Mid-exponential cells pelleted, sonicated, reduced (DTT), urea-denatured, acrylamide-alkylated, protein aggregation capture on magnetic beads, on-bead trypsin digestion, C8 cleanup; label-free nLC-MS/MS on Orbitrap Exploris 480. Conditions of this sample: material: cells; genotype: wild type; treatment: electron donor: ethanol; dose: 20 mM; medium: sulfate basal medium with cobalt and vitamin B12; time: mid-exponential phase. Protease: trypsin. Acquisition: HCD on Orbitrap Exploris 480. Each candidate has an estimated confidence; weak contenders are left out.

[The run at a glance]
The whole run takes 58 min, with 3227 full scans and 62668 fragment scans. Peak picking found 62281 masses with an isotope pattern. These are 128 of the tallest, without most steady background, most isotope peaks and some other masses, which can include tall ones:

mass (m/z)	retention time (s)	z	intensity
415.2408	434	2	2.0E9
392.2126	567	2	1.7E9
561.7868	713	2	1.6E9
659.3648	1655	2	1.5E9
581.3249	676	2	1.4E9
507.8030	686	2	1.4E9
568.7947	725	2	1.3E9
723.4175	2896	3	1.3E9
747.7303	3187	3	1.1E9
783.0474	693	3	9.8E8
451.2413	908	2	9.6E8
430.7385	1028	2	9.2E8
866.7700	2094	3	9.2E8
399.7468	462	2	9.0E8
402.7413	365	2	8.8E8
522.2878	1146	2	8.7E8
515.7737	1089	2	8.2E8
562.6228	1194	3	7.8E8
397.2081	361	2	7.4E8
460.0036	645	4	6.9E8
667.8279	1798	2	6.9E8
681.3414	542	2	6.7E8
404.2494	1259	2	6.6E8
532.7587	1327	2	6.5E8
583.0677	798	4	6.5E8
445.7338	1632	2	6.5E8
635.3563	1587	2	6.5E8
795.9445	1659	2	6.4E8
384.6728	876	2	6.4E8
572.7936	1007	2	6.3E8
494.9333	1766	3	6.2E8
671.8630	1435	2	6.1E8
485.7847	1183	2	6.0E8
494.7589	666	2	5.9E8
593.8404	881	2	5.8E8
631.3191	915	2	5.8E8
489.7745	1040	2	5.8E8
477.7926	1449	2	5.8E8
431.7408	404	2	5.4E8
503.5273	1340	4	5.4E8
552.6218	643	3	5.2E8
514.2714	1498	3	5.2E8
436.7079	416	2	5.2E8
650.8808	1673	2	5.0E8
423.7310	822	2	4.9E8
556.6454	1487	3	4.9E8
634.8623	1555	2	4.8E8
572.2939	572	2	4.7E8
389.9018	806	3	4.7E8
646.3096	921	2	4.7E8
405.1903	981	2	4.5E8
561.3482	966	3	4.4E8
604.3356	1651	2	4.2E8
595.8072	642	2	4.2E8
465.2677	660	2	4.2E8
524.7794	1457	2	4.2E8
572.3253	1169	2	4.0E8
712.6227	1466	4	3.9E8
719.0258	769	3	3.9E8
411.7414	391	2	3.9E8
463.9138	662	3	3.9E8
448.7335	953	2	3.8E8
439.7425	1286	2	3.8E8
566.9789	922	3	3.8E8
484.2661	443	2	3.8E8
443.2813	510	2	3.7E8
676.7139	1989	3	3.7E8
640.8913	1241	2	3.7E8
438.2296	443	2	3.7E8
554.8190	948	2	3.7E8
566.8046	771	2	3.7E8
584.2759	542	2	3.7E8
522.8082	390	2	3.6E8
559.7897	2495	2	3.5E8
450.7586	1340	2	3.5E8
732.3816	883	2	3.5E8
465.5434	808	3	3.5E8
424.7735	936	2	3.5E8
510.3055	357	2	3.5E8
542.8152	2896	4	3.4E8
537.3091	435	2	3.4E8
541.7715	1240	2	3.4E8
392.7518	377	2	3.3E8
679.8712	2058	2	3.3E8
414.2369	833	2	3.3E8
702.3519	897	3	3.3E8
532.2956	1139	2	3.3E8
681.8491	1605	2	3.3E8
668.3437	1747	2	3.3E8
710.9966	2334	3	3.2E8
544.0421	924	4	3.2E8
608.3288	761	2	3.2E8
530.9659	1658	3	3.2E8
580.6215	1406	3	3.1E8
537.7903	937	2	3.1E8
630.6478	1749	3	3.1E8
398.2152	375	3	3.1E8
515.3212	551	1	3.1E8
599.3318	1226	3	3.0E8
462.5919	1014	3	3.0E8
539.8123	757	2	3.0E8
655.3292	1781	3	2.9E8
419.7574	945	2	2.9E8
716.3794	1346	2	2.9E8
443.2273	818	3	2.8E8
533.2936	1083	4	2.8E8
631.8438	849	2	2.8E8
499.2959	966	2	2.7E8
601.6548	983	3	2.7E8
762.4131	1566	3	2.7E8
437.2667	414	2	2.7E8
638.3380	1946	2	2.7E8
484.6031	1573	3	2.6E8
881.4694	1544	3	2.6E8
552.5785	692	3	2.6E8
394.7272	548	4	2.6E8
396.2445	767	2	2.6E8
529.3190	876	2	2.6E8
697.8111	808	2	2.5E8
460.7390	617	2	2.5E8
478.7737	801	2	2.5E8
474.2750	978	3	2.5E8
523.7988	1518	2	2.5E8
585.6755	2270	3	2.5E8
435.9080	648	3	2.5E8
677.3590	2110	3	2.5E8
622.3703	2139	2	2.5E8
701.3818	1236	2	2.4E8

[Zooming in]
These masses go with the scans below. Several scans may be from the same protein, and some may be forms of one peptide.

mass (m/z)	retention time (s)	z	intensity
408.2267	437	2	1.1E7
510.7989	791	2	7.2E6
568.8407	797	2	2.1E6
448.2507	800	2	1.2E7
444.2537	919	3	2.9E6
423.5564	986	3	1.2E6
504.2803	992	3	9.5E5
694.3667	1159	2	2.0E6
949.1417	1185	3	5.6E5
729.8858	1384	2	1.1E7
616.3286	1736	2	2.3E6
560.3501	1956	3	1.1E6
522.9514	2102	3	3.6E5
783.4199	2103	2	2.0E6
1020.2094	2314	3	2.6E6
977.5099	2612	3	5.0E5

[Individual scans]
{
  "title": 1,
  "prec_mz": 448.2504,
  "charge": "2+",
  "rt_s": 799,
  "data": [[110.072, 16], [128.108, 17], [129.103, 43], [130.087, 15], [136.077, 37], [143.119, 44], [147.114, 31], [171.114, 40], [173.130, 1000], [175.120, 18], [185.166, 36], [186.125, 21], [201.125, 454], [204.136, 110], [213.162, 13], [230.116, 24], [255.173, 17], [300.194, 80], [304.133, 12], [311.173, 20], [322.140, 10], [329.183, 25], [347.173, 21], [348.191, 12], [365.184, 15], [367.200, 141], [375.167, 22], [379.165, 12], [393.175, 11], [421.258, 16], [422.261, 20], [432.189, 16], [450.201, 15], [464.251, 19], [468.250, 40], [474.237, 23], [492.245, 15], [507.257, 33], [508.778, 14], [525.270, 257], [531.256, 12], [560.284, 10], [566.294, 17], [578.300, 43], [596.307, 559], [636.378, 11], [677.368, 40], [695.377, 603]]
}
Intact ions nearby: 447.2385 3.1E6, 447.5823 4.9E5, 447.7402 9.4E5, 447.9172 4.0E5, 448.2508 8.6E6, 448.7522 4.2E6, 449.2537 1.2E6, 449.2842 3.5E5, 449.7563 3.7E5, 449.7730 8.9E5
Putative peptide: SLVAGTYGK
Reliability: 0.99
Competing matches: none
Peak labels:
  129.103 y1-H2O
  130.087 y1-NH3
  136.077 Imm-Y
  143.119 internal-VA-CO
  147.114 y1
  171.114 internal-VA
  173.130 a2
  185.166 internal-LV-CO
  186.125 y2-H2O
  201.125 b2
  204.136 y2
  213.162 internal-LV
  230.116 internal-AGT
  300.194 b3
  304.133 internal-GTY-H2O
  322.140 internal-GTY
  329.183 internal-VAGT
  348.191 y7^2
  367.200 y3
  379.165 internal-GTYG
  468.250 y4
  507.257 y5-H2O
  525.270 y5
  578.300 y6-H2O
  596.307 y6
  677.368 y7-H2O
  695.377 y7

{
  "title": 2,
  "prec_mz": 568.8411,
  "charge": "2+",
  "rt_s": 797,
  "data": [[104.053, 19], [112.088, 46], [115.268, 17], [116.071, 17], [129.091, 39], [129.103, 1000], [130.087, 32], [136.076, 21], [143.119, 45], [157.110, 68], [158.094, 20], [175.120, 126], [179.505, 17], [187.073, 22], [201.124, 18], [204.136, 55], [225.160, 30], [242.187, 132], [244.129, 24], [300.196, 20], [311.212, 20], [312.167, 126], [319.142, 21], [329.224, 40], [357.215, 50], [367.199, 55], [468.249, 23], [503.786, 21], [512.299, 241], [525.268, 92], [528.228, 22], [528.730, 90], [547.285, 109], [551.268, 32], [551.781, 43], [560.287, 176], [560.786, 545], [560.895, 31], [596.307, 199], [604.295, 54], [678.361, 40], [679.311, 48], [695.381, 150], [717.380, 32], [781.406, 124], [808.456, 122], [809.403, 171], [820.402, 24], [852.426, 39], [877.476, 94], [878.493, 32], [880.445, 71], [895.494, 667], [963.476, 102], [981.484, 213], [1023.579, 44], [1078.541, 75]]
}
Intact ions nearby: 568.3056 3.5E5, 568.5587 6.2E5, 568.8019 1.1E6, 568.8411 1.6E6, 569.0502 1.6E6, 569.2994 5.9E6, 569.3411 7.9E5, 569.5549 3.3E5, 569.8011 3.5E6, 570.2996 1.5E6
Against scan 1, the neutral mass is about 241.18 Da heavier. The peaks in common include scan 1's y2, y3, y4, y5, y6 and y7.
Putative peptide: IKSLVAGTYGK
Reliability: 0.99
Competing matches: none
Peak labels:
  129.103 y1-H2O
  130.087 y1-NH3
  136.076 Imm-Y
  204.136 y2
  225.160 b2-NH3
  242.187 b2
  300.196 internal-SLV
  311.212 b3-H2O
  329.224 b3
  367.199 y3
  468.249 y4
  503.786 y10-NH3^2
  512.299 y10^2
  525.268 y5
  596.307 y6
  678.361 y7-NH3
  695.381 y7
  808.456 y8
  877.476 y9-H2O
  895.494 y9
  1023.579 y10

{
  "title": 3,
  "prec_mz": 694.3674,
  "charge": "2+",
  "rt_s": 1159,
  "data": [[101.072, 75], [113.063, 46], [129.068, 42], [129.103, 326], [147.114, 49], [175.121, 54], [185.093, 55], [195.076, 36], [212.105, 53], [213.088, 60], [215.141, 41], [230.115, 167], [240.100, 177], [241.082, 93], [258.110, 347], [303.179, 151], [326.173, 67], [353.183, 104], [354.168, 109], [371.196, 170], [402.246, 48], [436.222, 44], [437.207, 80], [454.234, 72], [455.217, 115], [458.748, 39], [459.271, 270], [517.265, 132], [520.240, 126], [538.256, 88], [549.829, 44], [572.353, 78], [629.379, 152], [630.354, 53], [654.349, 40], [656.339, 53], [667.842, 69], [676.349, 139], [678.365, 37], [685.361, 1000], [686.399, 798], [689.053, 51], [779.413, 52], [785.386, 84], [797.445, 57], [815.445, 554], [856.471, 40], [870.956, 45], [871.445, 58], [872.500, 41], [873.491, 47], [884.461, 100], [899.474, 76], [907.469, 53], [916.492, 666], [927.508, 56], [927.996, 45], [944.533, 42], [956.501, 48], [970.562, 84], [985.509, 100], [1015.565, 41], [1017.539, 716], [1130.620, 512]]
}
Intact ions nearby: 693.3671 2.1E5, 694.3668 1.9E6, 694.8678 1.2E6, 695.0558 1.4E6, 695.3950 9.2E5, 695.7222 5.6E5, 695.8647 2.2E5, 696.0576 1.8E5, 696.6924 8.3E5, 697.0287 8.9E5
Putative peptide: QELTTEGGLGVAGR
Reliability: 0.99
Competing matches: none
Peak labels:
  101.072 a1
  129.068 internal-AG
  175.121 y1
  215.141 internal-LT
  230.115 a2
  240.100 b2-H2O
  241.082 b2-NH3
  258.110 b2
  303.179 y3
  353.183 b3-H2O
  354.168 b3-NH3
  371.196 b3
  402.246 y4
  454.234 b4-H2O
  455.217 b4-NH3
  458.748 y10^2
  459.271 y5
  572.353 y6
  629.379 y7
  685.361 precursor-H2O^2
  686.399 y8
  797.445 y9-H2O
  815.445 y9
  899.474 y10-NH3
  916.492 y10
  1017.539 y11
  1130.620 y12
Another precursor seems to contribute: RLEQEEVTKGGIIIPDSAK, 3+, precursor 695.06. Ions: y1 147.114, y5 517.265, y6 630.354, b5 656.339, b6 785.386, y10 970.562

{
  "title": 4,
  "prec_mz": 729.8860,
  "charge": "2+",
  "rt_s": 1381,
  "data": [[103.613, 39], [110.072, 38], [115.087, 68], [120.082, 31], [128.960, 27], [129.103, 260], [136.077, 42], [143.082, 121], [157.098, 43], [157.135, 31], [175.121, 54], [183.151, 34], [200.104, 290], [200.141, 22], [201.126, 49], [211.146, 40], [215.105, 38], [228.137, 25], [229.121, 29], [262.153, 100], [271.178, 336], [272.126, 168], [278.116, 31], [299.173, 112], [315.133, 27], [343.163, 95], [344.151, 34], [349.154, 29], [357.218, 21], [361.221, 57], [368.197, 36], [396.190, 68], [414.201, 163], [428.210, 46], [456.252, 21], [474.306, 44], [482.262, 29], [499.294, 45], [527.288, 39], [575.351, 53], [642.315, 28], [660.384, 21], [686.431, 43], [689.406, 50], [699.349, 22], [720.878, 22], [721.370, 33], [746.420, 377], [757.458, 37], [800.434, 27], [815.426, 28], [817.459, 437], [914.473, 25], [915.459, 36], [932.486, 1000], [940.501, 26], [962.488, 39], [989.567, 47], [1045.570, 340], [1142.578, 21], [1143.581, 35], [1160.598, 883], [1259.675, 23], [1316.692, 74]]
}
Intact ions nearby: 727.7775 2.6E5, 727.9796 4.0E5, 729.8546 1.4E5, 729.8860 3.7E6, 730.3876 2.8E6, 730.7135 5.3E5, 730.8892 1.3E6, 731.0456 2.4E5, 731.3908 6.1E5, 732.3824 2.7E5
Putative peptide: AAGVDIDAGNTLVSR
Reliability: 0.99
Competing matches: none
Peak labels:
  115.087 a2
  129.103 internal-GV-CO
  143.082 b2
  157.098 internal-GV
  175.121 y1
  200.104 b3
  201.126 internal-DI-CO
  215.105 internal-VD
  228.137 internal-AGV
  229.121 internal-DI
  262.153 y2
  271.178 a4
  272.126 internal-GVD
  299.173 b4
  343.163 internal-AGVD
  361.221 y3
  396.190 b5-H2O
  414.201 b5
  474.306 y4
  499.294 a6
  527.288 b6
  575.351 y5
  642.315 b7
  689.406 y6
  720.878 precursor-H2O^2
  721.370 precursor-NH3^2
  746.420 y7
  800.434 y8-NH3
  817.459 y8
  914.473 y9-H2O
  915.459 y9-NH3
  932.486 y9
  1045.570 y10
  1142.578 y11-H2O
  1143.581 y11-NH3
  1160.598 y11
  1259.675 y12
  1316.692 y13

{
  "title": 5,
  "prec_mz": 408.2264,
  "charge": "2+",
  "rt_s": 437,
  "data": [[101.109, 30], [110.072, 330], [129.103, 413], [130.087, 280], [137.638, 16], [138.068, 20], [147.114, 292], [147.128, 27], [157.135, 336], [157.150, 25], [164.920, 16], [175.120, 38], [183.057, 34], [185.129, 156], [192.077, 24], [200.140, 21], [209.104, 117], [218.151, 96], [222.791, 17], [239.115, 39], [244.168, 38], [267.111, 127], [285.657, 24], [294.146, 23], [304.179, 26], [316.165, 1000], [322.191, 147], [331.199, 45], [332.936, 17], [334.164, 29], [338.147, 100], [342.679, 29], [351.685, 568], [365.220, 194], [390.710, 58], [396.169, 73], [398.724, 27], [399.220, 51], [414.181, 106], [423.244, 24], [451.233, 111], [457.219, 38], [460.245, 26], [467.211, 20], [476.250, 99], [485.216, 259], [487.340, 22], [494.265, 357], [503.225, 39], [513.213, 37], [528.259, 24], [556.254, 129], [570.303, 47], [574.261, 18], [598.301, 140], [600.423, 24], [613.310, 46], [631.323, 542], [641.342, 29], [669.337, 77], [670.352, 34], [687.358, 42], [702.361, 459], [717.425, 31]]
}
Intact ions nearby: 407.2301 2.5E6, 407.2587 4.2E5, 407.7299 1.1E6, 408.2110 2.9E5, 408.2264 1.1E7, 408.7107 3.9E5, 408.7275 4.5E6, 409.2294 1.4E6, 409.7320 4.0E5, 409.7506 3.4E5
Putative peptide: LAHEFAK
Reliability: 0.99
Competing matches: none
Peak labels:
  101.109 Imm-K
  110.072 Imm-H
  129.103 y1-H2O
  130.087 y1-NH3
  147.114 y1
  157.135 a2
  185.129 b2
  200.140 y2-H2O
  209.104 internal-AH
  218.151 y2
  239.115 internal-HE-CO
  267.111 internal-HE
  304.179 b3-H2O
  316.165 y5^2
  322.191 b3
  338.147 internal-AHE
  342.679 y6-H2O^2
  351.685 y6^2
  365.220 y3
  396.169 internal-HEF-H2O
  399.220 precursor-H2O^2
  414.181 internal-HEF
  451.233 b4
  476.250 y4-H2O
  485.216 internal-AHEF
  494.265 y4
  570.303 a5
  598.301 b5
  613.310 y5-H2O
  631.323 y5
  641.342 a6
  669.337 b6
  702.361 y6

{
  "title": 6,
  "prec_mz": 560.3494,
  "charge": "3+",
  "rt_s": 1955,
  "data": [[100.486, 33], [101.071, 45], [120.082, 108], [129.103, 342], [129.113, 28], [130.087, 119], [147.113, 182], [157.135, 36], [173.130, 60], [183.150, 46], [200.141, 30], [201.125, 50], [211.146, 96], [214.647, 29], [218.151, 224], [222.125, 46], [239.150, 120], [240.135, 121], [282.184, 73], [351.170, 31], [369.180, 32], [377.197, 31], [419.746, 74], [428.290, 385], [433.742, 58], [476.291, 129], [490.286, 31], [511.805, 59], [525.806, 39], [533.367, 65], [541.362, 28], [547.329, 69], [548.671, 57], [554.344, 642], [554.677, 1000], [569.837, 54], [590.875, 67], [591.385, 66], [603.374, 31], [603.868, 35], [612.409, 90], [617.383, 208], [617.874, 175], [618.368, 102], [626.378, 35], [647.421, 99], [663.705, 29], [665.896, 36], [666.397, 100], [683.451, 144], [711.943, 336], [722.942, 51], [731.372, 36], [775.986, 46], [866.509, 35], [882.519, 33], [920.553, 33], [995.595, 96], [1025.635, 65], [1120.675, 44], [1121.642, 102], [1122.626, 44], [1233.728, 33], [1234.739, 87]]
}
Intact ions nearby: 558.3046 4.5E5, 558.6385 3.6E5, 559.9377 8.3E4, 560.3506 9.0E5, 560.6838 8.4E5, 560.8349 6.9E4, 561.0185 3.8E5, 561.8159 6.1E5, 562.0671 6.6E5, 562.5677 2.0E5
Putative peptide: QKELDRLLAAIPLAK
Reliability: 0.99
Competing matches: none
Peak labels:
  101.071 a1
  120.082 b2-H2O^2
  129.103 y1-H2O
  129.113 Imm-R
  130.087 y1-NH3
  147.113 y1
  183.150 internal-IP-CO
  200.141 y2-H2O
  201.125 y2-NH3
  211.146 internal-IP
  214.647 y4^2
  218.151 y2
  239.150 b2-H2O
  240.135 b2-NH3
  282.184 internal-AIP
  369.180 b3-NH3
  377.197 b6-NH3^2
  428.290 y4
  433.742 b7-NH3^2
  490.286 b8-NH3^2
  525.806 b9-NH3^2
  533.367 y10^2
  554.344 precursor-H2O^3
  554.677 precursor-NH3^3
  569.837 b10^2
  590.875 y11^2
  612.409 y6
  617.383 b11-H2O^2
  617.874 b11-NH3^2
  626.378 b11^2
  647.421 y12^2
  665.896 b12-H2O^2
  666.397 b12-NH3^2
  683.451 y7
  711.943 y13^2
  722.942 b13-NH3^2
  775.986 y14^2
  1121.642 b10-NH3
  1233.728 b11-H2O
  1234.739 b11-NH3

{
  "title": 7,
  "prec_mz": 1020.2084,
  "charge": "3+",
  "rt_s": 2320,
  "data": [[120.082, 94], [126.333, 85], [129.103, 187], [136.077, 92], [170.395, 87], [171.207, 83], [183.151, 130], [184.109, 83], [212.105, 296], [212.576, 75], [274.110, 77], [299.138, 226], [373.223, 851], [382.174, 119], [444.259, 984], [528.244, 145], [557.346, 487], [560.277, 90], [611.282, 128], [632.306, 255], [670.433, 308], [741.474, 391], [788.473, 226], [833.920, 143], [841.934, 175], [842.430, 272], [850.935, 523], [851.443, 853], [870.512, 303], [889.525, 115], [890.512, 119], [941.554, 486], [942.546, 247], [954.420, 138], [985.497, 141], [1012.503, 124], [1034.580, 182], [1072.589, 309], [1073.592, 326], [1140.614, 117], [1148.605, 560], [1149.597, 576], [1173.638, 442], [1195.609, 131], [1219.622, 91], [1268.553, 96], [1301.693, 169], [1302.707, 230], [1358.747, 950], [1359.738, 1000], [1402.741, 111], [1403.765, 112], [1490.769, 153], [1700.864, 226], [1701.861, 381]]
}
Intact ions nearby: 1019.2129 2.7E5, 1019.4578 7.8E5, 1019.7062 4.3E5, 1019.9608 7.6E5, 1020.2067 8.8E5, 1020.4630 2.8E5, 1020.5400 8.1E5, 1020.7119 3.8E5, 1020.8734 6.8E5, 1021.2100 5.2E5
Putative peptide: KLFAASGLTGSDPLPNSTQTMAEALLAPTR
Reliability: 0.99
Competing matches: none
Peak labels:
  120.082 Imm-F
  184.109 internal-PN-CO
  212.105 internal-PN
  299.138 internal-PNS
  373.223 y3
  444.259 y4
  528.244 internal-PNSTQ
  557.346 y5
  670.433 y6
  741.474 y7
  788.473 b8
  841.934 y16-H2O^2
  842.430 y16-NH3^2
  850.935 y16^2
  851.443 y16^2 M+1
  870.512 y8
  889.525 b9
  941.554 y9
  985.497 b20-NH3^2
  1072.589 y10
  1073.592 y10 M+1
  1148.605 b12
  1173.638 y11
  1301.693 y12
  1302.707 y12 M+1
  1358.747 b14
  1402.741 y13
  1700.864 y16
  1701.861 y16 M+1

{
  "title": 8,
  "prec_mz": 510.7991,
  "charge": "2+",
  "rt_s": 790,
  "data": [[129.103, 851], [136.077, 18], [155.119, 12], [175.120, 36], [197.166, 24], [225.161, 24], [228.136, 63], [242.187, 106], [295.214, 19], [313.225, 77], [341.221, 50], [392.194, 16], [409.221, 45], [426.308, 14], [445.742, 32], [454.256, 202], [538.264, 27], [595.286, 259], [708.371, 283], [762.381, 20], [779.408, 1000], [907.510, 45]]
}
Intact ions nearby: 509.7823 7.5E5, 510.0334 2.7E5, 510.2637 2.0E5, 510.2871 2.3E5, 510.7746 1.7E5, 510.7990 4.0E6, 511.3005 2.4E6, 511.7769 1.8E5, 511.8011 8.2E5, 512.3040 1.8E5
Putative peptide: LKALGEYAR
Reliability: 0.99
Competing matches: none
Peak labels:
  136.077 Imm-Y
  175.120 y1
  225.161 b2-NH3
  242.187 b2
  295.214 b3-H2O
  313.225 b3
  392.194 y3-NH3
  409.221 y3
  426.308 b4
  445.742 y8-NH3^2
  454.256 y8^2
  538.264 y4
  595.286 y5
  708.371 y6
  762.381 y7-NH3
  779.408 y7
  907.510 y8

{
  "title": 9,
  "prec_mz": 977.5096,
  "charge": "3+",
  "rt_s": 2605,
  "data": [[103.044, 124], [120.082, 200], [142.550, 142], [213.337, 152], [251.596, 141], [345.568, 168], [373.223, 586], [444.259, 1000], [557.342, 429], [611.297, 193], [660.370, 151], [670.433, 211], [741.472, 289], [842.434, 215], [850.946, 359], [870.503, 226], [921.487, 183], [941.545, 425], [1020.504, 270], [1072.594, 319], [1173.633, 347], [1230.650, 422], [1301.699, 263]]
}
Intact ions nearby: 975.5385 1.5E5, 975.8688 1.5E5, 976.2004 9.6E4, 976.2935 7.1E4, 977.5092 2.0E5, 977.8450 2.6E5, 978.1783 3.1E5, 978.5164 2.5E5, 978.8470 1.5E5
Against scan 7, this peptide measures about 128.10 Da lighter. Shared peaks include scan 7's y6, y7, y8, y9, y10, y11, y12 and y16^2. Moved by the same mass: that scan's b8 to 660.370 (b7 here), b12 to 1020.504 (b11 here), b14 to 1230.650 (b13 here).
Putative peptide: LFAASGLTGSDPLPNSTQTMAEALLAPTR
Reliability: 0.90
Competing matches: none
Peak labels:
  120.082 Imm-F
  373.223 y3
  444.259 y4
  557.342 y5
  660.370 b7
  670.433 y6
  741.472 y7
  842.434 y16-NH3^2
  850.946 y16^2
  870.503 y8
  941.545 y9
  1020.504 b11
  1072.594 y10
  1173.633 y11
  1230.650 b13
  1301.699 y12

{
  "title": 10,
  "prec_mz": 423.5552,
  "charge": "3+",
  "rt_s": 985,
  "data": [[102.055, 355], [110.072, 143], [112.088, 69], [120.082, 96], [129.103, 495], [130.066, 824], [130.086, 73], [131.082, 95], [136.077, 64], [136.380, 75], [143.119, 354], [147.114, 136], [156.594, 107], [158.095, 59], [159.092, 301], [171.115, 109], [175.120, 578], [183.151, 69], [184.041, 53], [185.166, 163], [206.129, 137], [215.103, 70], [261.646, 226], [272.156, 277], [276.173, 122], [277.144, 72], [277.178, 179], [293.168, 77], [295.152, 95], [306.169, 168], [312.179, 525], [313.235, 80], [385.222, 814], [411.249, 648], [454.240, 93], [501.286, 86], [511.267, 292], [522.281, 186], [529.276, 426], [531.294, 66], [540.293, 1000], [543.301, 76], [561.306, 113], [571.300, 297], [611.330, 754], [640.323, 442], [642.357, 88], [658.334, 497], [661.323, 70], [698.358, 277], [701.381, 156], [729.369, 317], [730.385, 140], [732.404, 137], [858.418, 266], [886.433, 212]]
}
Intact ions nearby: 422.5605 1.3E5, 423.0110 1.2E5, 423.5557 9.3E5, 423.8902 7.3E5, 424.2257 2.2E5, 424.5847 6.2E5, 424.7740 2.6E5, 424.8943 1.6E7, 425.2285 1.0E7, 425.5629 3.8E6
Putative peptide: RLDWSAEVHR
Reliability: 0.90
Competing matches: none
Peak labels:
  102.055 Imm-E
  110.072 Imm-H
  112.088 Imm-R-NH3
  156.594 y2^2
  158.095 y1-NH3
  159.092 Imm-W
  175.120 y1
  206.129 y3^2
  261.646 y4-H2O^2
  295.152 y2-NH3
  306.169 y5^2
  312.179 y2
  385.222 b3
  411.249 y3
  522.281 y4-H2O
  540.293 y4
  571.300 b4
  611.330 y5
  640.323 b5-H2O
  658.334 b5
  698.358 y6
  701.381 a6
  729.369 b6
  858.418 b7

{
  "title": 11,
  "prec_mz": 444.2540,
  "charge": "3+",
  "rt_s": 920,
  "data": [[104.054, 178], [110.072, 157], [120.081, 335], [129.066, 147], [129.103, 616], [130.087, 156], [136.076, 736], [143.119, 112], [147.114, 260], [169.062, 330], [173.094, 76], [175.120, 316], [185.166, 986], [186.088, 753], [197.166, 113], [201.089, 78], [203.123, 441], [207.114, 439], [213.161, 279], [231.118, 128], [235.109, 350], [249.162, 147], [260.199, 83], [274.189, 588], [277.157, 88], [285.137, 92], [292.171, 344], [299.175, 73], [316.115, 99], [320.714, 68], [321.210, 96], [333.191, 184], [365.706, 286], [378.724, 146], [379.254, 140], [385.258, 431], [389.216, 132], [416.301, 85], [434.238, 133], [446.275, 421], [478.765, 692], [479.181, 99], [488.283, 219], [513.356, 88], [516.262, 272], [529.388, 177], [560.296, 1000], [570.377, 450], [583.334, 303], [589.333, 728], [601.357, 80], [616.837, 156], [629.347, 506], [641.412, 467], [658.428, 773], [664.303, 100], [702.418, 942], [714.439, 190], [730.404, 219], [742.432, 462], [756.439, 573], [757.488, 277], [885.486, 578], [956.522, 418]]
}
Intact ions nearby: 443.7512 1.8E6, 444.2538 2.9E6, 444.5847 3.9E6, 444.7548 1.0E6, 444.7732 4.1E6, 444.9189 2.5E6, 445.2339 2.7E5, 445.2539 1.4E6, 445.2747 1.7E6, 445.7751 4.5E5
Putative peptide: none found
Part of the spectrum fits: VLYAEDAGKPLR, 3+, precursor 444.59. Ions: y1 175.120, b2 213.161, y3 385.258, y5 570.377, y6 641.412, y7 756.439, y9 956.522

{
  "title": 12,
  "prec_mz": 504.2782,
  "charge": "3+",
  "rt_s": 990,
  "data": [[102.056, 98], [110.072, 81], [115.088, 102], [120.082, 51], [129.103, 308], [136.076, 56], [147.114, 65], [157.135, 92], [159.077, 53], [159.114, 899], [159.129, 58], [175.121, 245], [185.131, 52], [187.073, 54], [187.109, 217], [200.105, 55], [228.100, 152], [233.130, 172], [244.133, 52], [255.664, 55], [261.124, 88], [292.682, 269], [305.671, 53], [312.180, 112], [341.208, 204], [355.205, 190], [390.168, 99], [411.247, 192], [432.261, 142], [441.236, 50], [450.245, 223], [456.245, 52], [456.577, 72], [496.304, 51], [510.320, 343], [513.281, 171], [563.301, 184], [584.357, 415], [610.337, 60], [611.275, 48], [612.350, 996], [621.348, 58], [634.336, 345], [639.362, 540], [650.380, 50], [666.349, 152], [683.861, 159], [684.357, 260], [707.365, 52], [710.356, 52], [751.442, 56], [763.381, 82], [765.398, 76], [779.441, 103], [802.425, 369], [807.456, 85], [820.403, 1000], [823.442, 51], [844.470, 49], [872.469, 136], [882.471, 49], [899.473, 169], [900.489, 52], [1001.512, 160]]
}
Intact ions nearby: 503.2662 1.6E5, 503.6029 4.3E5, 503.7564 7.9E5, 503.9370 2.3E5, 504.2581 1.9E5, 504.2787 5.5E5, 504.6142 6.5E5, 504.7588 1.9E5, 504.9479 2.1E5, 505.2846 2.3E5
Putative peptide: ALRDGVPYEVVHR
Reliability: 0.99
Competing matches: none
Peak labels:
  102.056 Imm-E
  110.072 Imm-H
  136.076 Imm-Y
  157.135 a2
  175.121 y1
  185.131 b2
  255.664 y4^2
  312.180 y2
  355.205 b7^2
  390.168 internal-PYE
  411.247 y3
  441.236 y7-H2O^2
  450.245 y7^2
  510.320 y4
  513.281 b5
  584.357 a6
  612.350 b6
  621.348 y5-H2O
  639.362 y5
  802.425 y6
  844.470 a8
  872.469 b8
  899.473 y7
  1001.512 b9
Another precursor seems to contribute: SVGEAMSIGR, 2+, precursor 503.76. Ions: b2 187.109, b3 244.133, y4 432.261, y5 563.301, y6 634.336, y7 763.381, y8 820.403

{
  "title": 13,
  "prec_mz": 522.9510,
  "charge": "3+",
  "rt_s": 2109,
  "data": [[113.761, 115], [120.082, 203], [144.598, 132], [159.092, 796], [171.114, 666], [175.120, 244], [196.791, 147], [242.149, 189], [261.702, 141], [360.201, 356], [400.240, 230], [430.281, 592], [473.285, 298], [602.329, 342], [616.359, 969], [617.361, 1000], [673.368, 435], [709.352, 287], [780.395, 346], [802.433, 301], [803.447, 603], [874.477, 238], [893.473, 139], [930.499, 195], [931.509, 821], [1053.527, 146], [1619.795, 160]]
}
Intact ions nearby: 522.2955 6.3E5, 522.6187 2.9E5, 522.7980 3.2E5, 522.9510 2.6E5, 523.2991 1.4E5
Putative peptide: SPDPVAAAALAELGGAR at M+1
Reliability: 0.90
Competing matches: none
Peak labels:
  175.120 y1
  360.201 y4
  473.285 y5
  602.329 y6
  673.368 y7
  709.352 b8
  780.395 b9
  893.473 b10

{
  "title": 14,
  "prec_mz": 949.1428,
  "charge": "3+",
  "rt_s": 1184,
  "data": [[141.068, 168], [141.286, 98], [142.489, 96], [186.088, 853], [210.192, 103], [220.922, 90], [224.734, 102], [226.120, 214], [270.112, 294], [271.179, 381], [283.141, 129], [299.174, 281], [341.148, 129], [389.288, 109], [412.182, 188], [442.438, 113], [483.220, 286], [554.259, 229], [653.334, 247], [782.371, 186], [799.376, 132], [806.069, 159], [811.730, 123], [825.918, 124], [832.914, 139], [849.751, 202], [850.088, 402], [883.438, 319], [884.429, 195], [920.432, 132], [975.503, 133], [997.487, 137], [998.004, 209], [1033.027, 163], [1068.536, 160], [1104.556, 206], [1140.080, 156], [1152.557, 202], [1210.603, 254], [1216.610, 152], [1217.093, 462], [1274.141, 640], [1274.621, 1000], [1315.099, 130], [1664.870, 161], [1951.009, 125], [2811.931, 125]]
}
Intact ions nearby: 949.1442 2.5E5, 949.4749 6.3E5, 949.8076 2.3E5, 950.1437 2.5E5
Putative peptide: GGALPGDAAAAVETPQASAPAKPDSQDKQP
Reliability: 0.90
Competing matches: none
Peak labels:
  186.088 b3
  226.120 y2-H2O
  270.112 internal-PGD
  271.179 a4
  299.174 b4
  341.148 internal-PGDA
  412.182 internal-PGDAA
  483.220 internal-PGDAAA
  832.914 y16^2
  883.438 y17^2
  997.487 y19^2
  1033.027 y20^2
  1068.536 y21^2
  1210.603 y11
  1216.610 y25-H2O^2
  1217.093 y25-NH3^2
  1274.141 y26^2

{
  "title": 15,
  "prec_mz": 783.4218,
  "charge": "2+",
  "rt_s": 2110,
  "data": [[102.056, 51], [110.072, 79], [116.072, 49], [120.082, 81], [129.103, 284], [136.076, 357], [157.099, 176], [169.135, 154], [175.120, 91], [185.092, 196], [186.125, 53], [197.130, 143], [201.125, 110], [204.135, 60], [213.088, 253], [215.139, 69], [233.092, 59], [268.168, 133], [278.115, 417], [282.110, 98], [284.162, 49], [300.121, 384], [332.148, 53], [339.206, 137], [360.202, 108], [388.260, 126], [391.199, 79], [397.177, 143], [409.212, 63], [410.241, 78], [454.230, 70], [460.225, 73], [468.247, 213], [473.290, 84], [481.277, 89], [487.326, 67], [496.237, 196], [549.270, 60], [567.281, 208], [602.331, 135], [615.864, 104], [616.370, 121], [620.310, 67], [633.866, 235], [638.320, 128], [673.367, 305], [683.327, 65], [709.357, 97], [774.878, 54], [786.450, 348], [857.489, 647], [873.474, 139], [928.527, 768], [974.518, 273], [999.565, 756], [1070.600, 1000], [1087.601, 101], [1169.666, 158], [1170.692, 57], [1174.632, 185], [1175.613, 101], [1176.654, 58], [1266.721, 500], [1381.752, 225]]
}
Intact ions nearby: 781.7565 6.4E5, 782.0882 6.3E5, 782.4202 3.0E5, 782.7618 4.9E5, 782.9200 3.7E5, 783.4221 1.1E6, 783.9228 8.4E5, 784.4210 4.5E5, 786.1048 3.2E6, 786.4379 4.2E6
Putative peptide: SPDPVAAAALAELGGAR
Reliability: 0.99
Competing matches: none
Peak labels:
  102.056 Imm-E
  157.099 a2
  169.135 internal-PV-CO
  175.120 y1
  185.092 b2
  197.130 internal-PV
  213.088 internal-PD
  268.168 internal-PVA
  282.110 b3-H2O
  300.121 b3
  339.206 internal-PVAA
  360.202 y4
  397.177 b4
  409.212 internal-PDPV
  410.241 internal-PVAAA
  468.247 a5
  473.290 y5
  481.277 internal-PVAAAA
  496.237 b5
  549.270 b6-H2O
  567.281 b6
  602.331 y6
  620.310 b7-H2O
  633.866 y14^2
  638.320 b7
  673.367 y7
  709.357 b8
  786.450 y8
  857.489 y9
  928.527 y10
  999.565 y11
  1070.600 y12
  1169.666 y13
  1266.721 y14
  1381.752 y15
Another precursor seems to contribute: YNLSLTGDDVVALGK, 2+, precursor 782.92. Ions: y2 204.135, b2 278.115, y4 388.260, b3 391.199, y5 487.326, y9 873.474, y10 974.518, y11 1087.601, y12 1174.632

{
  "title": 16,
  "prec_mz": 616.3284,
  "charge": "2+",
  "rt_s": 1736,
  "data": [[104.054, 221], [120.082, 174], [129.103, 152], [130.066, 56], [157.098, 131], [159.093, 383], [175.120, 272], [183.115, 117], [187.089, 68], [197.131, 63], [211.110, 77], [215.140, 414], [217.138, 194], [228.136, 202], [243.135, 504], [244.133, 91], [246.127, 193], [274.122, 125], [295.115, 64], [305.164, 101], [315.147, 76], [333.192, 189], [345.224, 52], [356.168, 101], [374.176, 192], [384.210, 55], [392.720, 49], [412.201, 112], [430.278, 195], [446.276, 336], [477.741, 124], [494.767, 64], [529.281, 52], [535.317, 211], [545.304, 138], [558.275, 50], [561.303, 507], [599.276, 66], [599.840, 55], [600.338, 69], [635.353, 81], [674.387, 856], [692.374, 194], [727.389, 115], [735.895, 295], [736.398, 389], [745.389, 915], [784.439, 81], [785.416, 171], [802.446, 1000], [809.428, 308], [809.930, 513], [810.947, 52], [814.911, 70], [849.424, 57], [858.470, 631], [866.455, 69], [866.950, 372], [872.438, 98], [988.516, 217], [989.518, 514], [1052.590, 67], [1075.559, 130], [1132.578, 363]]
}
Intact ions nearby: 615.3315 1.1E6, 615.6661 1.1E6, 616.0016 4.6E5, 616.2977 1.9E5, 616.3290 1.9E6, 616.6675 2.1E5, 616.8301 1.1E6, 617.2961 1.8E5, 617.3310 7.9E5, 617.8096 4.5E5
Putative peptide: VGSWQLDLGTR
Reliability: 0.99
Competing matches: none
Peak labels:
  129.103 a2
  157.098 b2
  159.093 Imm-W
  175.120 y1
  244.133 b3
  333.192 y3
  392.720 y7-H2O^2
  412.201 b4-H2O
  446.276 y4
  494.767 y8^2
  529.281 y9-H2O^2
  558.275 b5
  561.303 y5
  674.387 y6
  784.439 y7-H2O
  785.416 y7-NH3
  802.446 y7
  1075.559 y9
  1132.578 y10

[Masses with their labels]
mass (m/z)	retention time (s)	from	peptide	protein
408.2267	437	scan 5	LAHEFAK	purM
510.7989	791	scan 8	LKALGEYAR	purM
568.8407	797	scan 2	IKSLVAGTYGK	purM
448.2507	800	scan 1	SLVAGTYGK	purM
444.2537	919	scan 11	no label	-
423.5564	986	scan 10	RLDWSAEVHR	Chemotaxis protein CheR (A0A4P6HIU2)
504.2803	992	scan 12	ALRDGVPYEVVHR	Chemotaxis protein CheR (A0A4P6HIU2)
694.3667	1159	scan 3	QELTTEGGLGVAGR	pdxJ
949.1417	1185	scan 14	GGALPGDAAAAVETPQASAPAKPDSQDKQP	Chemotaxis protein CheR (A0A4P6HIU2)
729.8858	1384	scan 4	AAGVDIDAGNTLVSR	purM
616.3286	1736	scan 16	VGSWQLDLGTR	Chemotaxis protein CheR (A0A4P6HIU2)
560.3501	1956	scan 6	QKELDRLLAAIPLAK	pdxJ
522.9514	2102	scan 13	SPDPVAAAALAELGGAR at M+1	pdxJ
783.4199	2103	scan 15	SPDPVAAAALAELGGAR	pdxJ
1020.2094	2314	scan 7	KLFAASGLTGSDPLPNSTQTMAEALLAPTR	purM
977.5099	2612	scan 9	LFAASGLTGSDPLPNSTQTMAEALLAPTR	purM

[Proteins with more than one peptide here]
- Scans 1, 2, 4, 5, 7, 8 and 9: 7 peptides of Phosphoribosylformylglycinamidine cyclo-ligase (purM, A0A4P6HQ43, Solidesulfovibrio carbinolicus). These scans cover residues 10-35, 73-79, 199-228 and 321-329 of its 353 residues.
- Scans 3, 6, 13 and 15: 3 peptides of Pyridoxine 5'-phosphate synthase (pdxJ, A0A4P6HPL9, Solidesulfovibrio carbinolicus). These scans cover residues 22-38, 97-110 and 167-181 of its 241 residues.
- Scans 10, 12, 14 and 16: 4 peptides of Chemotaxis protein CheR (C3Y92_04150, A0A4P6HIU2, Solidesulfovibrio carbinolicus). These scans cover residues 864-884, 919-931 and 1113-1142 of its 1142 residues.